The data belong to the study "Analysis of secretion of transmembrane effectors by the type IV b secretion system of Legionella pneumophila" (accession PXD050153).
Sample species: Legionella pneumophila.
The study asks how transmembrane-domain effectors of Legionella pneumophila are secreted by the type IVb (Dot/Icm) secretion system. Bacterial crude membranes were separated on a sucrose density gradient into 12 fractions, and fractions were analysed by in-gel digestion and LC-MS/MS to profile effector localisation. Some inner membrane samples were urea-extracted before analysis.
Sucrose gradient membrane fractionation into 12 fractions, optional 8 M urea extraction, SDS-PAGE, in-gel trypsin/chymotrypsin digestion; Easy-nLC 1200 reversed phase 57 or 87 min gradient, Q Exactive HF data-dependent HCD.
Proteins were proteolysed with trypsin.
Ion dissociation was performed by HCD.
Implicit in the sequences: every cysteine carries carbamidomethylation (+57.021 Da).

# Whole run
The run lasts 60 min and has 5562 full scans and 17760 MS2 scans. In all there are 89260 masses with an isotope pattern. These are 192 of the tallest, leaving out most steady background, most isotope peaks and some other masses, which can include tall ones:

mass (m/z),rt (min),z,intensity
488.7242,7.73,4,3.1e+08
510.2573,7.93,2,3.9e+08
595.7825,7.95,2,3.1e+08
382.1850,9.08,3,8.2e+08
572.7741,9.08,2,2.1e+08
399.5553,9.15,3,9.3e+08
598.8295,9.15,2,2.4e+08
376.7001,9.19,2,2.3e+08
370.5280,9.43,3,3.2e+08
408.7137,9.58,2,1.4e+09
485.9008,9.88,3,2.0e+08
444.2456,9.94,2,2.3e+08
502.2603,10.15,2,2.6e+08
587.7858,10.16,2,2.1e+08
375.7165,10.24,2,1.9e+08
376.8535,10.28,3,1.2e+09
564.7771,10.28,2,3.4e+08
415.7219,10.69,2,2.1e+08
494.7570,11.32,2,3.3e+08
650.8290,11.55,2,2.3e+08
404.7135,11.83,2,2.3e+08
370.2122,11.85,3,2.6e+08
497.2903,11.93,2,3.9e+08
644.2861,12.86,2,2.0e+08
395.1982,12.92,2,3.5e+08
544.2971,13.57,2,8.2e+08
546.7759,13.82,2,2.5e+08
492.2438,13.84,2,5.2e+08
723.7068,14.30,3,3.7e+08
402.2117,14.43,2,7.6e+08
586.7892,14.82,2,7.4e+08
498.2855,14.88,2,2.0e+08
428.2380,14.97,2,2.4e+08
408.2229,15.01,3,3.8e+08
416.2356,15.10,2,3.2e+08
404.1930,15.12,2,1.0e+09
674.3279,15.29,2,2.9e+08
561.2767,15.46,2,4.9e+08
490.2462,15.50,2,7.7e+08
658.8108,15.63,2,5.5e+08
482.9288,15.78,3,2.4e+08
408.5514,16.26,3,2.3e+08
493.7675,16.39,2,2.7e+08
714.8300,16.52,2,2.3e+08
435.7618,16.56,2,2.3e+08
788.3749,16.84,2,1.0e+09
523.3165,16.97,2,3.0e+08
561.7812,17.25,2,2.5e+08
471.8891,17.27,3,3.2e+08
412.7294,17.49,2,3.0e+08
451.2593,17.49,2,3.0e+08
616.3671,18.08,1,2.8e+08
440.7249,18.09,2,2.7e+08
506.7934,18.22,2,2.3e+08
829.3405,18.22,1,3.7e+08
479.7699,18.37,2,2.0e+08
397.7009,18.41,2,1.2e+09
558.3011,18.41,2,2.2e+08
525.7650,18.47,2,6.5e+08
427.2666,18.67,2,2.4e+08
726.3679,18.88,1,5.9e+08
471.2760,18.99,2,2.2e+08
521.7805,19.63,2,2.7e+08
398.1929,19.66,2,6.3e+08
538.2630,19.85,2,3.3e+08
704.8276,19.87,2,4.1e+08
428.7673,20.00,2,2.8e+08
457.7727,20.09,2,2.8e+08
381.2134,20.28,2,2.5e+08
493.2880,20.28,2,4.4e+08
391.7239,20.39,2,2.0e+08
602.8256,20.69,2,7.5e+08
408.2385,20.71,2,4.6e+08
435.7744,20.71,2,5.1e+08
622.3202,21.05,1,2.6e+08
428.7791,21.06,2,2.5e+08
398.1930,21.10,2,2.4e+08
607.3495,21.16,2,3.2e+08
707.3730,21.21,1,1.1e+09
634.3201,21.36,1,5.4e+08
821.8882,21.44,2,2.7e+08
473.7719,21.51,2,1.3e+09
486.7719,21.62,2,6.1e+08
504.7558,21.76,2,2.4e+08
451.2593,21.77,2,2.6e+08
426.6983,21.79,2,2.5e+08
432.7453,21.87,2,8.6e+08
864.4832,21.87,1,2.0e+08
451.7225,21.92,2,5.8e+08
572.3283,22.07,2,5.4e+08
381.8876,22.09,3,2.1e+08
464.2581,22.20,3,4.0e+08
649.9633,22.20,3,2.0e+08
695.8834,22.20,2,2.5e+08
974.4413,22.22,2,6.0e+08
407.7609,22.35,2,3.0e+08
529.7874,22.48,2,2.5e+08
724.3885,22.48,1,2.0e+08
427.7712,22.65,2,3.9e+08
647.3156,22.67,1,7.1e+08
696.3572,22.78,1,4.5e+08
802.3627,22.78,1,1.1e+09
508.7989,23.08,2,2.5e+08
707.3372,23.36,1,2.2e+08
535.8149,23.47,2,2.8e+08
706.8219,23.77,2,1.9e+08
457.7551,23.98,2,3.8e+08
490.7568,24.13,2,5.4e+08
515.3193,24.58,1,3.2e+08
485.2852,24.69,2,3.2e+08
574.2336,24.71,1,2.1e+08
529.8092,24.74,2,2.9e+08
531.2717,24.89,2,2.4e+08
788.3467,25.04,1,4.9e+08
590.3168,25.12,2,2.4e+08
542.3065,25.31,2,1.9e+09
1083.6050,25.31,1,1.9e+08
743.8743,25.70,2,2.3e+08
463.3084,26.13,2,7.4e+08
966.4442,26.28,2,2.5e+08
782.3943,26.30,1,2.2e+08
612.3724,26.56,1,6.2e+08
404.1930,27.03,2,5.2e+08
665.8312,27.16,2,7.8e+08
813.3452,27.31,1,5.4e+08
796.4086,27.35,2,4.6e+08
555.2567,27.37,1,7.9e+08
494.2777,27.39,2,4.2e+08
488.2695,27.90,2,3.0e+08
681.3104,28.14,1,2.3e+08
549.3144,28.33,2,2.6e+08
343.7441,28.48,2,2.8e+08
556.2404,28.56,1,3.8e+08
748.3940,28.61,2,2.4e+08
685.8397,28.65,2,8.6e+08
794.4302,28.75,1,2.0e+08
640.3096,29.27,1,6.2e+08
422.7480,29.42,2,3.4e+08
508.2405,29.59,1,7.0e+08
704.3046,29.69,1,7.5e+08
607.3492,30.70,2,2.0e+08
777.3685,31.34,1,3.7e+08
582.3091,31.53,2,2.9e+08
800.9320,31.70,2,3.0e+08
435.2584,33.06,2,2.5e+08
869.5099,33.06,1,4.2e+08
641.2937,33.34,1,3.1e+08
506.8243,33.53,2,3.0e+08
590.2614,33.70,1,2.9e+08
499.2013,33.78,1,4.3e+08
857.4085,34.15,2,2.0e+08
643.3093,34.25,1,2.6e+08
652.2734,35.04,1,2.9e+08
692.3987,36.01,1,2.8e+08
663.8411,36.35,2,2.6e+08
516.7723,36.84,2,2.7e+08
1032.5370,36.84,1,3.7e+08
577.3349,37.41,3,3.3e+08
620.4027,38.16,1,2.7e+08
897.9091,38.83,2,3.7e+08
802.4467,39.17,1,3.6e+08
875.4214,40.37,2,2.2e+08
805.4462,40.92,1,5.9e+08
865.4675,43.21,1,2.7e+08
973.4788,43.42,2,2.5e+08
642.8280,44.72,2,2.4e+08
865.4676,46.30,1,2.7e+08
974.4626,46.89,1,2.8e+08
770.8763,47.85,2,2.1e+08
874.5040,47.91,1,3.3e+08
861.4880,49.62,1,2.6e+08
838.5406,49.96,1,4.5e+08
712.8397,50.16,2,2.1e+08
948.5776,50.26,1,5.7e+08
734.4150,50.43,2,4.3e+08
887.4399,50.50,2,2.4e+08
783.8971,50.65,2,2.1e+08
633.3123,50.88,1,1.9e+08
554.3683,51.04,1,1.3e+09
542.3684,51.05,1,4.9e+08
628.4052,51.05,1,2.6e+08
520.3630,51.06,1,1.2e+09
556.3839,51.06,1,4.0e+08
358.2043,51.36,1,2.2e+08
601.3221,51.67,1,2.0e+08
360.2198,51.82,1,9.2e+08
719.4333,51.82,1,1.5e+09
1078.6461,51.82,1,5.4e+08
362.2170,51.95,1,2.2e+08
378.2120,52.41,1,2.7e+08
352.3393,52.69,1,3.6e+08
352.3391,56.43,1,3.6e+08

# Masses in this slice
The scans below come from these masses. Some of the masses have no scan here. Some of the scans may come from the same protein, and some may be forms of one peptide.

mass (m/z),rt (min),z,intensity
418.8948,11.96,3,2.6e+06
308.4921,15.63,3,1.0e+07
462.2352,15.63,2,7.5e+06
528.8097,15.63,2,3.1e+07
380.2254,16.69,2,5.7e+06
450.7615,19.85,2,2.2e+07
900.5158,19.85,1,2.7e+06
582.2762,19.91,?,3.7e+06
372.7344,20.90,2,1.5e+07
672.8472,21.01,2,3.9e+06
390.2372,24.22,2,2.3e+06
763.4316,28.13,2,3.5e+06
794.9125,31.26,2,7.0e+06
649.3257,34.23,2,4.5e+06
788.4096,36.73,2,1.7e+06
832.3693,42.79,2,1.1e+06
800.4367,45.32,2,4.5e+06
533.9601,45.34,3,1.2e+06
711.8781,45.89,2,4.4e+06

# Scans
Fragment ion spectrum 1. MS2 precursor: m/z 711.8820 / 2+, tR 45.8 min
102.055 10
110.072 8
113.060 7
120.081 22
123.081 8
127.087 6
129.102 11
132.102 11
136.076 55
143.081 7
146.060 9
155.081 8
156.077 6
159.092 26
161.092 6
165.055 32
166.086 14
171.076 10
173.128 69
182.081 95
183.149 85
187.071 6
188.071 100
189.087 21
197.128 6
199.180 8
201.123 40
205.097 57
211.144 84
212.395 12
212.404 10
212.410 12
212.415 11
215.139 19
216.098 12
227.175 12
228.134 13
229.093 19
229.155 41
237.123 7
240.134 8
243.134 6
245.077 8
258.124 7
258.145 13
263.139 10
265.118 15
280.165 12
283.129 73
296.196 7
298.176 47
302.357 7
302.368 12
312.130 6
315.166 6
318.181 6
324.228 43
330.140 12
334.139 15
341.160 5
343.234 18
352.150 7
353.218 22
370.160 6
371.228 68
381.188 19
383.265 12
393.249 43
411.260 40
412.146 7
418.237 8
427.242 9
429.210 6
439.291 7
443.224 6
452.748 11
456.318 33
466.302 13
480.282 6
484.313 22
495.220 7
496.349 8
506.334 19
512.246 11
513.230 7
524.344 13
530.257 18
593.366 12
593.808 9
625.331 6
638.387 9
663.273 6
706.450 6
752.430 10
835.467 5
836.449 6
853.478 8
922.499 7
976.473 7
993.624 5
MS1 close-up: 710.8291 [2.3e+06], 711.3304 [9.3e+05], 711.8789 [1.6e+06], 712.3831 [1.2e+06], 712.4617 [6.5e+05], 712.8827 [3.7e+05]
Best match: not identified

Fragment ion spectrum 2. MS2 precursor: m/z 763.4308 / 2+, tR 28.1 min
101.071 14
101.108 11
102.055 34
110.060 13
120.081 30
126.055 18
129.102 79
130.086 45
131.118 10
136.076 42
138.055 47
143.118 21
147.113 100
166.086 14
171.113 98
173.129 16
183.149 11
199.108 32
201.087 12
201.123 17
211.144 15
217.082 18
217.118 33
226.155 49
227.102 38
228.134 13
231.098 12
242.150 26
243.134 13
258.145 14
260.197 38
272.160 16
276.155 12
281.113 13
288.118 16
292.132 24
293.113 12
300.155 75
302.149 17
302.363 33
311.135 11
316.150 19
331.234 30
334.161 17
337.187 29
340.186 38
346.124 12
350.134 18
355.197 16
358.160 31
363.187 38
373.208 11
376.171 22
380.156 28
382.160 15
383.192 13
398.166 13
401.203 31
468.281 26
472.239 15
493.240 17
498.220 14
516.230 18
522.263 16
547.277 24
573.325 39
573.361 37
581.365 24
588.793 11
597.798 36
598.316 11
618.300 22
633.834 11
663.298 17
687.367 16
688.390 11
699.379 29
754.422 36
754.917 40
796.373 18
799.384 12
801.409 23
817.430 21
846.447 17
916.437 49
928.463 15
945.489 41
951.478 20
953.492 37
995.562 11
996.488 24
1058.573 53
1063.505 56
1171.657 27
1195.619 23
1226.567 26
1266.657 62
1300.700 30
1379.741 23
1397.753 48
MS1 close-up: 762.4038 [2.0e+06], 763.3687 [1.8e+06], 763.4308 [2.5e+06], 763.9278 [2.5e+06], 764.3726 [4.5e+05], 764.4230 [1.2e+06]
Best match: KPEIIQEDLEAIK - 0.99
Source protein: 2Fe-2S iron-sulfur cluster binding domain-containing protein (JBK99_16090, A0AAN5Q3G8)
Annotated peaks: 147.113 is y1, 260.197 is y2, 331.234 is y3, 573.361 is y5, 688.390 is y6, 817.430 is y7, 945.489 is y8, 1058.573 is y9, 1171.657 is y10, 1300.700 is y11, 1397.753 is y12, 699.379 is y12++, 226.155 is b2, 355.197 is b3, 468.281 is b4, 581.365 is b5, 953.492 is b8, 1195.619 is b10, 598.316 is b10++, 1266.657 is b11, 633.834 is b11++, 1379.741 is b12, 129.102 is y1-H2O, 130.086 is y1-NH3, 928.463 is y8-NH3, 337.187 is b3-H2O, 101.108 is a1, 754.422 is parent-H2O++, 754.917 is parent-NH3++, 340.186 is PEI internal, 358.160 is EDL internal, 101.071 is imm Q, 102.055 is imm E

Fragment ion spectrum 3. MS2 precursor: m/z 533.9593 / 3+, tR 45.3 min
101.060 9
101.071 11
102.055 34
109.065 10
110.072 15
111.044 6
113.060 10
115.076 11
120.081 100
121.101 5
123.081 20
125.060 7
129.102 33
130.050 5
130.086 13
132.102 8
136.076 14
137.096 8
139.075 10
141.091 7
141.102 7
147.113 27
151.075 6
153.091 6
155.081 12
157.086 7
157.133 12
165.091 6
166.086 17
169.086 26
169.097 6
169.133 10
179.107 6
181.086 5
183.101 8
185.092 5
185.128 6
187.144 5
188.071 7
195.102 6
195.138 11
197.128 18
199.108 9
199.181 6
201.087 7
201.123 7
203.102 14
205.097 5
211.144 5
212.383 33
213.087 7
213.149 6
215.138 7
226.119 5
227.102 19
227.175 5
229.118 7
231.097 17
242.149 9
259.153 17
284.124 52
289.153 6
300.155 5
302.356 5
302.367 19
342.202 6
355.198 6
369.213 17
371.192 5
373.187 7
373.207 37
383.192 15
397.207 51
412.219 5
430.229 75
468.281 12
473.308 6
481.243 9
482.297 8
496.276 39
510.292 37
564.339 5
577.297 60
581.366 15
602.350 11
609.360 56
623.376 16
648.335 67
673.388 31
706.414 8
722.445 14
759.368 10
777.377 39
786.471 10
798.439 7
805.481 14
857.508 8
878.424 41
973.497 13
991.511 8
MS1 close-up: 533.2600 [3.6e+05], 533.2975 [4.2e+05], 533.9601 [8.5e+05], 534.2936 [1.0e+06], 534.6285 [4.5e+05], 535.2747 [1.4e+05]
Best match: VPADLILTEAFGPEK - 0.99
Source protein: 2Fe-2S iron-sulfur cluster binding domain-containing protein (JBK99_16090, A0AAN5Q3G8)
Annotated peaks: 147.113 is y1, 373.207 is y3, 430.229 is y4, 577.297 is y5, 289.153 is y5++, 648.335 is y6, 777.377 is y7, 878.424 is y8, 991.511 is y9, 197.128 is b2, 383.192 is b4, 496.276 is b5, 609.360 is b6, 722.445 is b7, 129.102 is y1-H2O, 130.086 is y1-NH3, 355.198 is y3-H2O, 412.219 is y4-H2O, 759.368 is y7-H2O, 973.497 is y9-H2O, 805.481 is b8-H2O, 169.133 is a2, 468.281 is a5, 581.366 is a6, 141.102 is PA-CO internal, 155.081 is GP internal, 169.097 is PA internal, 187.144 is LT-CO internal, 199.108 is PE-CO internal, 199.181 is LI-CO internal, 201.087 is EA internal, 201.123 is DL-CO internal, 203.102 is TE-CO internal, 205.097 is FG internal, 213.087 is TE-H2O internal, 215.138 is LT internal, 227.102 is PE internal, 227.175 is LI internal, 229.118 is DL internal, 231.097 is TE internal, 284.124 is PAD internal, 300.155 is ADL internal, 342.202 is DLI internal, 373.187 is AFGP internal, 397.207 is PADL internal, 510.292 is PADLI internal, 623.376 is PADLIL internal, 102.055 is imm E, 120.081 is imm F

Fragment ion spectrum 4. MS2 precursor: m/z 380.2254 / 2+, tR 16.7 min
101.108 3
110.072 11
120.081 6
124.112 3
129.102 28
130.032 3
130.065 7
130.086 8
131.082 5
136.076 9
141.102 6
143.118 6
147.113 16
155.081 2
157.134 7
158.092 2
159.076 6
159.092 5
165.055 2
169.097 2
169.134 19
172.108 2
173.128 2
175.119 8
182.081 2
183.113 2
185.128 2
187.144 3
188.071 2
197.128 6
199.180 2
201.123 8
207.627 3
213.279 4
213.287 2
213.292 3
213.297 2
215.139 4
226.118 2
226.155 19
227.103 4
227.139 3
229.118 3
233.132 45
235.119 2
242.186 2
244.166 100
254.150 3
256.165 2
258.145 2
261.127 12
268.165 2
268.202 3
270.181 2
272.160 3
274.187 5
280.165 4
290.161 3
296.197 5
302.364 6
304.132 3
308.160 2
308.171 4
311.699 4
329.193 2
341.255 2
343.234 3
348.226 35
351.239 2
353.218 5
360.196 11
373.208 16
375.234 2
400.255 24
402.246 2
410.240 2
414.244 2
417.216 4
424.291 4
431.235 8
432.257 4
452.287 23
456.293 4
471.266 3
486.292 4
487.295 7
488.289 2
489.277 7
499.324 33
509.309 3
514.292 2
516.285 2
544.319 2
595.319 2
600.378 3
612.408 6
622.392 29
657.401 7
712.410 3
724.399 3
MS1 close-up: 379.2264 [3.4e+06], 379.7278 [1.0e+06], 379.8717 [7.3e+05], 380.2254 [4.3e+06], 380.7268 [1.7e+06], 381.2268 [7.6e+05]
Best match: M[Oxidation]LVGVPK - 0.99
Source protein: Alanine dehydrogenase (ald, A0A131MLB3)
Annotated peaks: 147.113 is y1, 244.166 is y2, 343.234 is y3, 400.255 is y4, 499.324 is y5, 612.408 is y6, 261.127 is b2, 360.196 is b3, 417.216 is b4, 516.285 is b5, 129.102 is y1-H2O, 130.086 is y1-NH3, 226.155 is y2-H2O, 227.139 is y2-NH3, 197.128 is b2-CH4SO, 296.197 is b3-CH4SO, 353.218 is b4-CH4SO, 452.287 is b5-CH4SO, 233.132 is a2, 488.289 is a5, 348.226 is parent-CH4SO++, 254.150 is GVP internal, 256.165 is VGV internal, 270.181 is LVG internal, 101.108 is imm K

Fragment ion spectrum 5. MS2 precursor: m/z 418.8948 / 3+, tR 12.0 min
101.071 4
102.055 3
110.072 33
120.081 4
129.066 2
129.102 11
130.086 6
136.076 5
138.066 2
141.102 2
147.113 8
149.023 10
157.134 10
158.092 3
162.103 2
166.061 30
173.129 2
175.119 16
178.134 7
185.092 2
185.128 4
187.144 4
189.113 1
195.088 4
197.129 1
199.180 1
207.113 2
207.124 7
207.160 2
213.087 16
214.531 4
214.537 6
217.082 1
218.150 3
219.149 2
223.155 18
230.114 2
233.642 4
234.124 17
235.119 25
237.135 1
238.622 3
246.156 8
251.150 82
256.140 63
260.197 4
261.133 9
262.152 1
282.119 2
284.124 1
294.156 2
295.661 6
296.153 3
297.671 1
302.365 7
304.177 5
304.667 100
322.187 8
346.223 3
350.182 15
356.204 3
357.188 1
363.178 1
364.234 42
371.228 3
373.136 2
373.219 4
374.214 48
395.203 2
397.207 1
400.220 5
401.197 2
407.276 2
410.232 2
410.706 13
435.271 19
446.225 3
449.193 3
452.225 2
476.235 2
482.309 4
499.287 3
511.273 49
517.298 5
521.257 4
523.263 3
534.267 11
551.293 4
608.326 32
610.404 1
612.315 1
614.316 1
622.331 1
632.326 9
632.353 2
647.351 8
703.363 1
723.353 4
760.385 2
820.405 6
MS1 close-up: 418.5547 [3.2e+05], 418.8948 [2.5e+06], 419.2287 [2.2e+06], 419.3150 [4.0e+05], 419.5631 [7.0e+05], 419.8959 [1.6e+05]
Best match: LHLAPDPHQAR - 0.99
Source protein: Alanine dehydrogenase (ald, A0A131MLB3)
Annotated peaks: 175.119 is y1, 246.156 is y2, 374.214 is y3, 511.273 is y4, 256.140 is y4++, 608.326 is y5, 304.667 is y5++, 723.353 is y6, 820.405 is y7, 410.706 is y7++, 446.225 is y8++, 251.150 is b2, 364.234 is b3, 435.271 is b4, 647.351 is b6, 158.092 is y1-NH3, 356.204 is y3-H2O, 357.188 is y3-NH3, 296.153 is y5-NH3++, 346.223 is b3-H2O, 223.155 is a2, 407.276 is a4, 157.134 is LA-CO internal, 185.092 is PD-CO internal, 185.128 is LA internal, 207.124 is PH-CO internal, 213.087 is PD internal, 235.119 is PH internal, 284.124 is APD internal, 322.187 is HLA internal, 363.178 is PHQ internal, 397.207 is LAPD internal, 101.071 is imm Q, 110.072 is imm H

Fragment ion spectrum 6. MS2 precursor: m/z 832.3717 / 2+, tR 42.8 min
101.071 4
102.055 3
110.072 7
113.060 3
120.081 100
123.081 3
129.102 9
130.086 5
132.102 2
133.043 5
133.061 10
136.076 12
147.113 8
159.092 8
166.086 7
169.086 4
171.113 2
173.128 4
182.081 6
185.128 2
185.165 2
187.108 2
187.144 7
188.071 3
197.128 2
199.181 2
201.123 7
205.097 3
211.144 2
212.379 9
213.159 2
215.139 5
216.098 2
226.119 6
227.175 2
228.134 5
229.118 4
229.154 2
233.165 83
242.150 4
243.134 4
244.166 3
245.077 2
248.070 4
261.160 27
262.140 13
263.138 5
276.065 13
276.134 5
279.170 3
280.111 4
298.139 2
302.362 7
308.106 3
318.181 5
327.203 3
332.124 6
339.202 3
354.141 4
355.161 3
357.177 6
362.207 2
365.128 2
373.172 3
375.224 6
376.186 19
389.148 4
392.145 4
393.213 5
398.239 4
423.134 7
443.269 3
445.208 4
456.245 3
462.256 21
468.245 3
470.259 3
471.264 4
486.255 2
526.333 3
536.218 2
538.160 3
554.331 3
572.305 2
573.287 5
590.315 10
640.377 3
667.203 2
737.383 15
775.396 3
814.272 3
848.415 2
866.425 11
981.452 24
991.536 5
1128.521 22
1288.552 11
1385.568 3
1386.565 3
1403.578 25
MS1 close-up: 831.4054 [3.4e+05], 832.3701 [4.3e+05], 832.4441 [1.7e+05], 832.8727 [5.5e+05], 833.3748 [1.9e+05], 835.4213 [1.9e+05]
Best match: FLDCFDEFQSLDK - 0.99
Source protein: DUF5638 domain-containing protein (NCTC12000_02419, A0A378K6T7)
Annotated peaks: 147.113 is y1, 262.140 is y2, 375.224 is y3, 462.256 is y4, 590.315 is y5, 737.383 is y6, 866.425 is y7, 981.452 is y8, 1128.521 is y9, 1288.552 is y10, 1403.578 is y11, 261.160 is b2, 376.186 is b3, 536.218 is b4, 129.102 is y1-H2O, 130.086 is y1-NH3, 572.305 is y5-H2O, 573.287 is y5-NH3, 848.415 is y7-H2O, 1385.568 is b11-NH3, 233.165 is a2, 173.128 is SL-CO internal, 201.123 is SL internal, 216.098 is QS internal, 229.118 is LD internal, 245.077 is DE internal, 248.070 is DC-CO internal, 276.065 is DC internal, 276.134 is FQ internal, 280.111 is CF-CO internal, 308.106 is CF internal, 389.148 is LDC internal, 392.145 is FDE internal, 423.134 is DCF internal, 538.160 is DCFD internal, 101.071 is imm Q, 102.055 is imm E, 120.081 is imm F, 133.043 is imm C(cam), 1386.565 is b11-NH3 13C

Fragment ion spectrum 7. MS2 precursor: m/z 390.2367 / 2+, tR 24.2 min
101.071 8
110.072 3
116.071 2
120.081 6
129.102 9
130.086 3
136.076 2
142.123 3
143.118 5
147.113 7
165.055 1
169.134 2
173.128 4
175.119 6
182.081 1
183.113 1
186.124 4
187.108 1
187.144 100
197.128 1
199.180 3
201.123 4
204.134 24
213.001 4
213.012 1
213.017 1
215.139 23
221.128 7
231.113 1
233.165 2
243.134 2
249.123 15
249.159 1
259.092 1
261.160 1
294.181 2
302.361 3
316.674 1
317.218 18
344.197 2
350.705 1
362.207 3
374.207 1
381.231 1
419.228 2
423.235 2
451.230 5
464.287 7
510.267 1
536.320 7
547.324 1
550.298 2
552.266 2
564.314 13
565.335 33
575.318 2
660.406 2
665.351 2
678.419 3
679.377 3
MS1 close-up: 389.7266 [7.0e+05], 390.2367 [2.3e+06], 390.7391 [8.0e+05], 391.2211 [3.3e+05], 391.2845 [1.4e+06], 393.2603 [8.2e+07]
Best match: TLTFIGK - 0.99
Source protein: Peptide MFS transporter (O6C86_09620, A0AAP3HDJ3)
Annotated peaks: 147.113 is y1, 204.134 is y2, 317.218 is y3, 464.287 is y4, 565.335 is y5, 678.419 is y6, 215.139 is b2, 129.102 is y1-H2O, 130.086 is y1-NH3, 186.124 is y2-H2O, 187.108 is y2-NH3, 547.324 is y5-H2O, 660.406 is y6-H2O, 197.128 is b2-H2O, 187.144 is a2, 381.231 is parent-H2O++, 221.128 is TF-CO internal, 231.113 is TF-H2O internal, 233.165 is FI-CO internal, 249.123 is TF internal, 261.160 is FI internal, 344.197 is LTF-H2O internal, 362.207 is LTF internal, 419.228 is TFIG internal, 120.081 is imm F

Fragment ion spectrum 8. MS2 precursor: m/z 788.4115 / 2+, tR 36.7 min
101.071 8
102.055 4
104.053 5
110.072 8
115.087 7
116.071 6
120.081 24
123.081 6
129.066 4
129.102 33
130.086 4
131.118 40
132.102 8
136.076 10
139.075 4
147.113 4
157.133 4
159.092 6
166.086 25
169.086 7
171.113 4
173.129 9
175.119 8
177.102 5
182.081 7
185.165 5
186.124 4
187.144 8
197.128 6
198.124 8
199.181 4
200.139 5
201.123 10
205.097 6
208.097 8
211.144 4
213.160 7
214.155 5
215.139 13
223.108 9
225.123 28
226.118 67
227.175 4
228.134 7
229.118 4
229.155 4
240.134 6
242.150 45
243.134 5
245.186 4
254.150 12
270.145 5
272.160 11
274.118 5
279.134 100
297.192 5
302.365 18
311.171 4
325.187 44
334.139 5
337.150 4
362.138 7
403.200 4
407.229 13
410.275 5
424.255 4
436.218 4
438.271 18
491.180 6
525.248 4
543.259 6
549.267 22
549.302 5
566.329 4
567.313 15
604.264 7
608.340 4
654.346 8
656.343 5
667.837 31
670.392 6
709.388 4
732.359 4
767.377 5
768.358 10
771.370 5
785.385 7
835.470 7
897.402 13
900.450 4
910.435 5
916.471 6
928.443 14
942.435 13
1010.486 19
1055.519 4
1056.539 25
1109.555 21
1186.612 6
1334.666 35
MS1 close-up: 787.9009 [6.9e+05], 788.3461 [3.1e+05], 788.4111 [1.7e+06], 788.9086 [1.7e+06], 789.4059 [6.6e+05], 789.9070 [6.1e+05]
Best match: no reliable match

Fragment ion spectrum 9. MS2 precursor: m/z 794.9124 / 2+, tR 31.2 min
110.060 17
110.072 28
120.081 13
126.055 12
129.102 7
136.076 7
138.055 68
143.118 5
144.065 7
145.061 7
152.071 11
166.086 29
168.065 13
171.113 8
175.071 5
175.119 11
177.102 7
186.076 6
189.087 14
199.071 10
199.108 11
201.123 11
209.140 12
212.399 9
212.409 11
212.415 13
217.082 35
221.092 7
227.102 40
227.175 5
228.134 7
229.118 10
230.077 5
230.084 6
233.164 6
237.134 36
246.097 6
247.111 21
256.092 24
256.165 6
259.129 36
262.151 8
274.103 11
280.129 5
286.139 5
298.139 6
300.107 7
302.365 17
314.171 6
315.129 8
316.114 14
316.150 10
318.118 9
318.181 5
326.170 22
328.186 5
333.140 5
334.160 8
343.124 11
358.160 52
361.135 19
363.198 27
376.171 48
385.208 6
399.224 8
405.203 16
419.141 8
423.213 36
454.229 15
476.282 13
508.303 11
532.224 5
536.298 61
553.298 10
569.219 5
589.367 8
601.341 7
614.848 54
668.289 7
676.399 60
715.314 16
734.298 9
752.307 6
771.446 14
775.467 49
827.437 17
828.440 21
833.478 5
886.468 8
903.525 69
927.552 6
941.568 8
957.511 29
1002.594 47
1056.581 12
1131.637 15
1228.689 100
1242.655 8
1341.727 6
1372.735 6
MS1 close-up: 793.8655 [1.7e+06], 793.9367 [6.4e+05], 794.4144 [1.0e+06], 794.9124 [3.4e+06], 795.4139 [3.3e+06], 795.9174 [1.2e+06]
Best match: DTGSPEVQVSLITSR - 0.99
Source protein: Small ribosomal subunit protein uS15 (rpsO, Q5ZRV7)
Annotated peaks: 175.119 is y1, 262.151 is y2, 363.198 is y3, 476.282 is y4, 589.367 is y5, 676.399 is y6, 775.467 is y7, 903.525 is y8, 1002.594 is y9, 1131.637 is y10, 1228.689 is y11, 614.848 is y11++, 1372.735 is y13, 217.082 is b2, 274.103 is b3, 361.135 is b4, 199.071 is b2-H2O, 256.092 is b3-H2O, 343.124 is b4-H2O, 569.219 is b6-H2O, 668.289 is b7-H2O, 189.087 is a2, 333.140 is a4, 326.170 is PEV internal, 454.229 is PEVQ internal, 553.298 is PEVQV internal

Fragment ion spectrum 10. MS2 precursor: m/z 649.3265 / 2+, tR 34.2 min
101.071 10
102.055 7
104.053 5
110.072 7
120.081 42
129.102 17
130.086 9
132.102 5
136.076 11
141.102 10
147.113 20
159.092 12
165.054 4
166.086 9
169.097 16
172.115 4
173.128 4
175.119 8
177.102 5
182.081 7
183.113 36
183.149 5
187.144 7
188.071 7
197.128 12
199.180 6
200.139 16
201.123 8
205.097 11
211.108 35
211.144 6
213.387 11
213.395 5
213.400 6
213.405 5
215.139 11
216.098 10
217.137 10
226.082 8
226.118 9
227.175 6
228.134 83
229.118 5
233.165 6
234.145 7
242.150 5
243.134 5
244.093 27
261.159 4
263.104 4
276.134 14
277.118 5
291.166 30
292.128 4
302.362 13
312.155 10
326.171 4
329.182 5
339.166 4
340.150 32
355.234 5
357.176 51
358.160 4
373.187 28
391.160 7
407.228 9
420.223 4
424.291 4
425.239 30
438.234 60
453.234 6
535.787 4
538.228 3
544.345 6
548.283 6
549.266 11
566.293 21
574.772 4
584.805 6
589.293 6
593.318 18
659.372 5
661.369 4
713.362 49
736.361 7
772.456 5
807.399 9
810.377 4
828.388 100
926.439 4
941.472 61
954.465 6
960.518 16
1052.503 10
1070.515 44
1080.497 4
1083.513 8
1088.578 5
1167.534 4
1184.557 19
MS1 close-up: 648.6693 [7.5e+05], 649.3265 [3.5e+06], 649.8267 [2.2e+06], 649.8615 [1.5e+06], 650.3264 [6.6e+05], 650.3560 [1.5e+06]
Best match: LNELDFQFGSK - 0.99
Source protein: Alanine dehydrogenase (ald, A0A131MLB3)
Annotated peaks: 147.113 is y1, 234.145 is y2, 291.166 is y3, 438.234 is y4, 566.293 is y5, 713.362 is y6, 828.388 is y7, 941.472 is y8, 1070.515 is y9, 1184.557 is y10, 228.134 is b2, 357.176 is b3, 129.102 is y1-H2O, 130.086 is y1-NH3, 420.223 is y4-H2O, 548.283 is y5-H2O, 549.266 is y5-NH3, 810.377 is y7-H2O, 1052.503 is y9-H2O, 1167.534 is y10-NH3, 211.108 is b2-NH3, 339.166 is b3-H2O, 340.150 is b3-NH3, 453.234 is b4-NH3, 200.139 is a2, 329.182 is a3, 177.102 is FG-CO internal, 201.123 is LD-CO internal, 205.097 is FG internal, 215.139 is EL-CO internal, 216.098 is NE-CO internal, 226.082 is NE-H2O internal, 229.118 is LD internal, 243.134 is EL internal, 244.093 is NE internal, 263.104 is DF internal, 276.134 is FQ internal, 292.128 is FGS internal, 358.160 is ELD internal, 391.160 is DFQ internal, 538.228 is DFQF internal, 101.071 is imm Q, 102.055 is imm E, 120.081 is imm F

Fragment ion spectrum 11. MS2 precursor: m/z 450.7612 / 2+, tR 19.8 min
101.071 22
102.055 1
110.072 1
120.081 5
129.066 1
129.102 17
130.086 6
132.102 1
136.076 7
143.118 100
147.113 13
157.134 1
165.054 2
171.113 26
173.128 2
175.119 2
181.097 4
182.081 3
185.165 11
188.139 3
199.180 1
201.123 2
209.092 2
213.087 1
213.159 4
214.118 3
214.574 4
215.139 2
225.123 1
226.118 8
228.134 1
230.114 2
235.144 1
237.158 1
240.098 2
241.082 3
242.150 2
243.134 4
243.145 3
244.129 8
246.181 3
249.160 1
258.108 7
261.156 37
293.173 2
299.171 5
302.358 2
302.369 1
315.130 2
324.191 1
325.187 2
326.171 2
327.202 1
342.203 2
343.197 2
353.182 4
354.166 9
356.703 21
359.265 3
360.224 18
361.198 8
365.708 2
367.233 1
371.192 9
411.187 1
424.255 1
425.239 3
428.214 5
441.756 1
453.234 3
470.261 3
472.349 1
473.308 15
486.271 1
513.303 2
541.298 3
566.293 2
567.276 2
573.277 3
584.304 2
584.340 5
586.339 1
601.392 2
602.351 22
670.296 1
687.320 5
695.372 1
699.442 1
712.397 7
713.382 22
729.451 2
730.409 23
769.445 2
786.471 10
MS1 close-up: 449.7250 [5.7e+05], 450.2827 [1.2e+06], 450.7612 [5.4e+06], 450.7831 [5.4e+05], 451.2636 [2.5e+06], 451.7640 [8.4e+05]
Best match: GLQELVNK - 0.99
Source protein: Small ribosomal subunit protein uS15 (rpsO, Q5ZRV7)
Annotated peaks: 147.113 is y1, 261.156 is y2, 360.224 is y3, 473.308 is y4, 237.158 is y4++, 602.351 is y5, 730.409 is y6, 365.708 is y6++, 171.113 is b2, 299.171 is b3, 428.214 is b4, 541.298 is b5, 129.102 is y1-H2O, 130.086 is y1-NH3, 243.145 is y2-H2O, 244.129 is y2-NH3, 343.197 is y3-NH3, 584.340 is y5-H2O, 712.397 is y6-H2O, 713.382 is y6-NH3, 356.703 is y6-H2O++, 411.187 is b4-NH3, 143.118 is a2, 513.303 is a5, 441.756 is parent-H2O++, 185.165 is LV-CO internal, 213.159 is LV internal, 214.118 is VN internal, 215.139 is EL-CO internal, 225.123 is EL-H2O internal, 230.114 is QE-CO internal, 240.098 is QE-H2O internal, 242.150 is LQ internal, 243.134 is EL internal, 258.108 is QE internal, 324.191 is ELV-H2O internal, 327.202 is LVN internal, 342.203 is ELV internal, 353.182 is LQE-H2O internal, 371.192 is LQE internal, 470.261 is QELV internal, 101.071 is imm Q, 102.055 is imm E

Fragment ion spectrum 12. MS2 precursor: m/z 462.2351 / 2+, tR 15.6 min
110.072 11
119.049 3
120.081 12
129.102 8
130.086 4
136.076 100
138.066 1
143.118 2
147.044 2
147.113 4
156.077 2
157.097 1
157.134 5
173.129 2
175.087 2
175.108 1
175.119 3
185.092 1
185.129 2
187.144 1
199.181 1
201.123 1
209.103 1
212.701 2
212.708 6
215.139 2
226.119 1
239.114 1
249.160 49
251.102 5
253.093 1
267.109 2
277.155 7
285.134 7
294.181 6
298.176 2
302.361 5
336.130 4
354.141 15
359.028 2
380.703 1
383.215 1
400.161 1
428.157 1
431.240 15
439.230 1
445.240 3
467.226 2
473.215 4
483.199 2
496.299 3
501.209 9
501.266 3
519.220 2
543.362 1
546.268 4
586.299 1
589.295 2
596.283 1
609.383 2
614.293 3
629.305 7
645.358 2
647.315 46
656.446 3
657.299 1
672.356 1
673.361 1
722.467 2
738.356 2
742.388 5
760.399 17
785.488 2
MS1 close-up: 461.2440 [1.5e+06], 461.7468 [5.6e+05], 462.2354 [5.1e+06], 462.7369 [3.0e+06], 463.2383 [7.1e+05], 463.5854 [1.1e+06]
Best match: YLTDHFK - 0.99
Source protein: Small ribosomal subunit protein uS15 (rpsO, Q5ZRV7)
Annotated peaks: 147.113 is y1, 294.181 is y2, 431.240 is y3, 546.268 is y4, 647.315 is y5, 760.399 is y6, 380.703 is y6++, 277.155 is b2, 129.102 is y1-H2O, 130.086 is y1-NH3, 629.305 is y5-H2O, 742.388 is y6-H2O, 249.160 is a2, 187.144 is LT-CO internal, 215.139 is LT internal, 253.093 is DH internal, 285.134 is HF internal, 336.130 is TDH-H2O internal, 354.141 is TDH internal, 400.161 is DHF internal, 467.226 is LTDH internal, 501.209 is TDHF internal, 110.072 is imm H, 120.081 is imm F, 136.076 is imm Y

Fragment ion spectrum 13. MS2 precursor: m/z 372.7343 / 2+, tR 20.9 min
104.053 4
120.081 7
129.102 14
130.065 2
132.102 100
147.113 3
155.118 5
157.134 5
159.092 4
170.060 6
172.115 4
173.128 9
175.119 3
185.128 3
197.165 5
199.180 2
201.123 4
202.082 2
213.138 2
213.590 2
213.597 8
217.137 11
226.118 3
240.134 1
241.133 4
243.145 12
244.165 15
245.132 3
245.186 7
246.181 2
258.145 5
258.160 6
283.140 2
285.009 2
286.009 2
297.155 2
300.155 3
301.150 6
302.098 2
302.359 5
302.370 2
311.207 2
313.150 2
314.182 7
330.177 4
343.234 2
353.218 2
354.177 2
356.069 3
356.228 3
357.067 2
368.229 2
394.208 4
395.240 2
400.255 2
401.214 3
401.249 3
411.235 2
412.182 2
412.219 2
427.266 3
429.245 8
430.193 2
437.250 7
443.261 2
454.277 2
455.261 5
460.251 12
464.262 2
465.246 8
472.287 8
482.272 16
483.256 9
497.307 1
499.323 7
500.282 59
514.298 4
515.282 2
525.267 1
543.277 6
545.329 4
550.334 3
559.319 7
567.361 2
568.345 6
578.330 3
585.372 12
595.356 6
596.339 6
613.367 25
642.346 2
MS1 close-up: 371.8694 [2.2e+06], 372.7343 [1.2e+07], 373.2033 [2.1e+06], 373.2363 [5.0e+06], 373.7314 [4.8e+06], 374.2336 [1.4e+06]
Best match: MLVGVPK selected as M+1 - 0.60
Source protein: Alanine dehydrogenase (ald, A0A131MLB3), if the peptide is right
Annotated peaks: 147.113 is y1, 244.165 is y2, 343.234 is y3, 400.255 is y4, 499.323 is y5, 245.132 is b2, 129.102 is y1-H2O, 217.137 is a2, 353.218 is VGVP internal, 104.053 is imm M

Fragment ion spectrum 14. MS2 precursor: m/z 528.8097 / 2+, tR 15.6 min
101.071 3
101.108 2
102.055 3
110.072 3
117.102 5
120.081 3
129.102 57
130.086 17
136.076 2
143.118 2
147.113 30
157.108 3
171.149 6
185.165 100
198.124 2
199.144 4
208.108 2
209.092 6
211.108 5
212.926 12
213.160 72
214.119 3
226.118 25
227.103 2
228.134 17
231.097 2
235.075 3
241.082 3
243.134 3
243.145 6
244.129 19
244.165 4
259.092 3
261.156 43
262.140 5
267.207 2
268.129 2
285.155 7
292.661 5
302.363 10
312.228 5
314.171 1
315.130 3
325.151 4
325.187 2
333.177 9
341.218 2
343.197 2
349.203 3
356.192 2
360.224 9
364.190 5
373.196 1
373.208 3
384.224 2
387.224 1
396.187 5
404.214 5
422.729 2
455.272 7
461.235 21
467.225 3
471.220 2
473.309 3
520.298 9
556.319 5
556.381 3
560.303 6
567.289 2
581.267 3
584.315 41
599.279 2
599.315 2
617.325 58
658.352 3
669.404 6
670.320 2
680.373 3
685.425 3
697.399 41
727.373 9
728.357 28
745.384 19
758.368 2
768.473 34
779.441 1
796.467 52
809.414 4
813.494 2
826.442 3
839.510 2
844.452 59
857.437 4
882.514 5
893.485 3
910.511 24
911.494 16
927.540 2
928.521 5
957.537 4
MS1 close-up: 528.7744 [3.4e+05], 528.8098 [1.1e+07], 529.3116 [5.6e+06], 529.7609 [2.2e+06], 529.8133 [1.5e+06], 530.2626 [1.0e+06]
Relative to scan 11, this peptide measures about 156.10 Da heavier. The peaks in common include that scan's y1, y2, y3 and y4. Moved by the same mass: scan 11's b3 to 455.272 (b4 here), b4 to 584.315 (b5 here), b5 to 697.399 (b6 here).
Best match: RGLQELVNK - 0.99
Source protein: Small ribosomal subunit protein uS15 (rpsO, Q5ZRV7)
Annotated peaks: 147.113 is y1, 261.156 is y2, 360.224 is y3, 473.309 is y4, 455.272 is b4, 584.315 is b5, 292.661 is b5++, 697.399 is b6, 349.203 is b6++, 796.467 is b7, 910.511 is b8, 129.102 is y1-H2O, 130.086 is y1-NH3, 243.145 is y2-H2O, 244.129 is y2-NH3, 343.197 is y3-NH3, 567.289 is b5-NH3, 680.373 is b6-NH3, 779.441 is b7-NH3, 893.485 is b8-NH3, 556.319 is a5, 669.404 is a6, 768.473 is a7, 882.514 is a8, 520.298 is parent-NH3++, 101.071 is imm Q, 101.108 is imm K, 102.055 is imm E

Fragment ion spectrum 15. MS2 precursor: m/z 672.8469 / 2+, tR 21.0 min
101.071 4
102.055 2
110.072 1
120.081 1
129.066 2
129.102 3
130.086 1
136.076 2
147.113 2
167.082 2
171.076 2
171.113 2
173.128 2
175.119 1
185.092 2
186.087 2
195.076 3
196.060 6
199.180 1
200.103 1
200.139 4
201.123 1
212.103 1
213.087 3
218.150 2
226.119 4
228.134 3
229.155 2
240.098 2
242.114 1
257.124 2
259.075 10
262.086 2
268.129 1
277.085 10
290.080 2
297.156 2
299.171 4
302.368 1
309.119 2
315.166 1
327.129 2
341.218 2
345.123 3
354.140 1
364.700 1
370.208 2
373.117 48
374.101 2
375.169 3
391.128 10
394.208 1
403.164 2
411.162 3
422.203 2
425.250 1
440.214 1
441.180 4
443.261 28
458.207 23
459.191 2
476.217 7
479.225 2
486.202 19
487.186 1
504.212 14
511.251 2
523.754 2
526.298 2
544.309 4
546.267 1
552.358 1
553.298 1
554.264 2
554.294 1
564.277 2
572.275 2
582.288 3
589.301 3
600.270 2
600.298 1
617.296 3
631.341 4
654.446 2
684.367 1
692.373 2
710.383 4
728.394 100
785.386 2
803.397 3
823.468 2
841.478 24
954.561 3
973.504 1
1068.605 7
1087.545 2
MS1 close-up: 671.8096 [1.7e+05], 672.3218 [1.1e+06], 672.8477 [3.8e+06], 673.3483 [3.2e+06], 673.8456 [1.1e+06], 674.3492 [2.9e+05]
Best match: EM[Oxidation]NLLPSTPQAK - 0.99
Source protein: 2Fe-2S iron-sulfur cluster binding domain-containing protein (JBK99_16090, A0AAN5Q3G8)
Annotated peaks: 147.113 is y1, 218.150 is y2, 443.261 is y4, 544.309 is y5, 631.341 is y6, 728.394 is y7, 364.700 is y7++, 841.478 is y8, 954.561 is y9, 1068.605 is y10, 277.085 is b2, 391.128 is b3, 504.212 is b4, 617.296 is b5, 129.102 is y1-H2O, 130.086 is y1-NH3, 200.139 is y2-H2O, 201.123 is y2-NH3, 425.250 is y4-H2O, 526.298 is y5-H2O, 710.383 is y7-H2O, 823.468 is y8-H2O, 213.087 is b2-CH4SO, 259.075 is b2-H2O, 327.129 is b3-CH4SO, 373.117 is b3-H2O, 374.101 is b3-NH3, 440.214 is b4-CH4SO, 486.202 is b4-H2O, 487.186 is b4-NH3, 553.298 is b5-CH4SO, 600.270 is b5-NH3, 102.055 is a1, 476.217 is a4, 589.301 is a5, 167.082 is PS-H2O internal, 185.092 is PS internal, 200.103 is QA internal, 226.119 is PQ internal, 228.134 is NL internal, 262.086 is M[Oxidation]N internal, 297.156 is PQA internal, 341.218 is NLL internal, 375.169 is M[Oxidation]NL internal, 511.251 is PSTPQ internal, 582.288 is PSTPQA internal, 101.071 is imm Q

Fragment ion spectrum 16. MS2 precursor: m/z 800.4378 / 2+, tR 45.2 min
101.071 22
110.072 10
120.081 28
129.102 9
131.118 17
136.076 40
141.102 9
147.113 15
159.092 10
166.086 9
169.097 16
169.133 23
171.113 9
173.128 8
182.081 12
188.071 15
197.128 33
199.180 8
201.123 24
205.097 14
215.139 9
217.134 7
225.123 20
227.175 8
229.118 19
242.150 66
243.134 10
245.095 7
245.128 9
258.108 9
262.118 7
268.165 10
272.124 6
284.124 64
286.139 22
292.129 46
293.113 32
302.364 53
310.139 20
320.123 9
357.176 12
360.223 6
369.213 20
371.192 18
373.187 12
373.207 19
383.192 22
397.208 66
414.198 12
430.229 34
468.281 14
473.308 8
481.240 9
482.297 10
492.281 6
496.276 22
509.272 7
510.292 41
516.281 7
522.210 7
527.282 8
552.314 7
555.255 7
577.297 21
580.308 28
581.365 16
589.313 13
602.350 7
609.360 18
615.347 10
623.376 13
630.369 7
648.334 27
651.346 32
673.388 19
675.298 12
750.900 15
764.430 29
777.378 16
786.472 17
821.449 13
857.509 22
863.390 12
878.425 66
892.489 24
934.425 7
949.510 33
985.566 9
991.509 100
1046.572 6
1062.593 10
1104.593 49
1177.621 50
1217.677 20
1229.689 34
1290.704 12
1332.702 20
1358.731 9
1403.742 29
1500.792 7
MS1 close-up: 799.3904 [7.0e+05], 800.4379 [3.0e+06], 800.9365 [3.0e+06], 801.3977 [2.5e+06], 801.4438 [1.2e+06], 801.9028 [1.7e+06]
The same neutral mass as scan 3, in a different charge state and at about the same time. Shared peaks include scan 3's y1, y3, y4, y5, y6, y7, y8 and y9.
Best match: VPADLILTEAFGPEK - 0.99
Source protein: 2Fe-2S iron-sulfur cluster binding domain-containing protein (JBK99_16090, A0AAN5Q3G8)
Annotated peaks: 147.113 is y1, 373.207 is y3, 430.229 is y4, 577.297 is y5, 648.334 is y6, 777.378 is y7, 878.425 is y8, 991.509 is y9, 1104.593 is y10, 1217.677 is y11, 1332.702 is y12, 1403.742 is y13, 1500.792 is y14, 750.900 is y14++, 197.128 is b2, 268.165 is b3, 383.192 is b4, 496.276 is b5, 609.360 is b6, 129.102 is y1-H2O, 169.133 is a2, 468.281 is a5, 581.365 is a6, 284.124 is PAD internal, 373.187 is AFGP internal, 397.208 is PADL internal, 510.292 is PADLI internal, 623.376 is PADLIL internal, 120.081 is imm F

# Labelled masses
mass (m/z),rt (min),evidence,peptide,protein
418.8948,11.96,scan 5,LHLAPDPHQAR,ald
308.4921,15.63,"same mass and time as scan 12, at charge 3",YLTDHFK,rpsO
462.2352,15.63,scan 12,YLTDHFK,rpsO
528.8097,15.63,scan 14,RGLQELVNK,rpsO
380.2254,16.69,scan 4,M[Oxidation]LVGVPK,ald
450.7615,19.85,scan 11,GLQELVNK,rpsO
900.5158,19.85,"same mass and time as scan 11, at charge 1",GLQELVNK,rpsO
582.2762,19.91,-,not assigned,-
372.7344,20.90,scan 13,MLVGVPK selected as M+1 (uncertain),"ald, if the peptide is right"
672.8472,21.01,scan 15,EM[Oxidation]NLLPSTPQAK,2Fe-2S iron-sulfur cluster binding domain-containing protein (A0AAN5Q3G8)
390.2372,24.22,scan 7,TLTFIGK,Peptide MFS transporter (A0AAP3HDJ3)
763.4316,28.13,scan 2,KPEIIQEDLEAIK,2Fe-2S iron-sulfur cluster binding domain-containing protein (A0AAN5Q3G8)
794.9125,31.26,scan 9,DTGSPEVQVSLITSR,rpsO
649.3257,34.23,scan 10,LNELDFQFGSK,ald
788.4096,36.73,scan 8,not assigned,-
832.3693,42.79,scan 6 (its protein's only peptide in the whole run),FLDCFDEFQSLDK,DUF5638 domain-containing protein (A0A378K6T7) (rests on one peptide)
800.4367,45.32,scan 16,VPADLILTEAFGPEK,2Fe-2S iron-sulfur cluster binding domain-containing protein (A0AAN5Q3G8)
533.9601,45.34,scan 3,VPADLILTEAFGPEK,2Fe-2S iron-sulfur cluster binding domain-containing protein (A0AAN5Q3G8)
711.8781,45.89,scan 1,not assigned,-

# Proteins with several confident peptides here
- Scans 2, 3, 15 and 16: 3 peptides of 2Fe-2S iron-sulfur cluster binding domain-containing protein (JBK99_16090, A0AAN5Q3G8). These scans cover residues 189-200 and 541-568 of its 657 residues.
- Scans 4, 5 and 10: 3 peptides of Alanine dehydrogenase (ald, A0A131MLB3). These scans cover residues 1-7, 95-105 and 204-214 of its 373 residues. Scan 13 may belong here too.
- Scans 9, 11, 12 and 14: 4 peptides of Small ribosomal subunit protein uS15 (rpsO, Q5ZRV7). These scans cover residues 21-35, 38-44 and 54-62 of its 91 residues.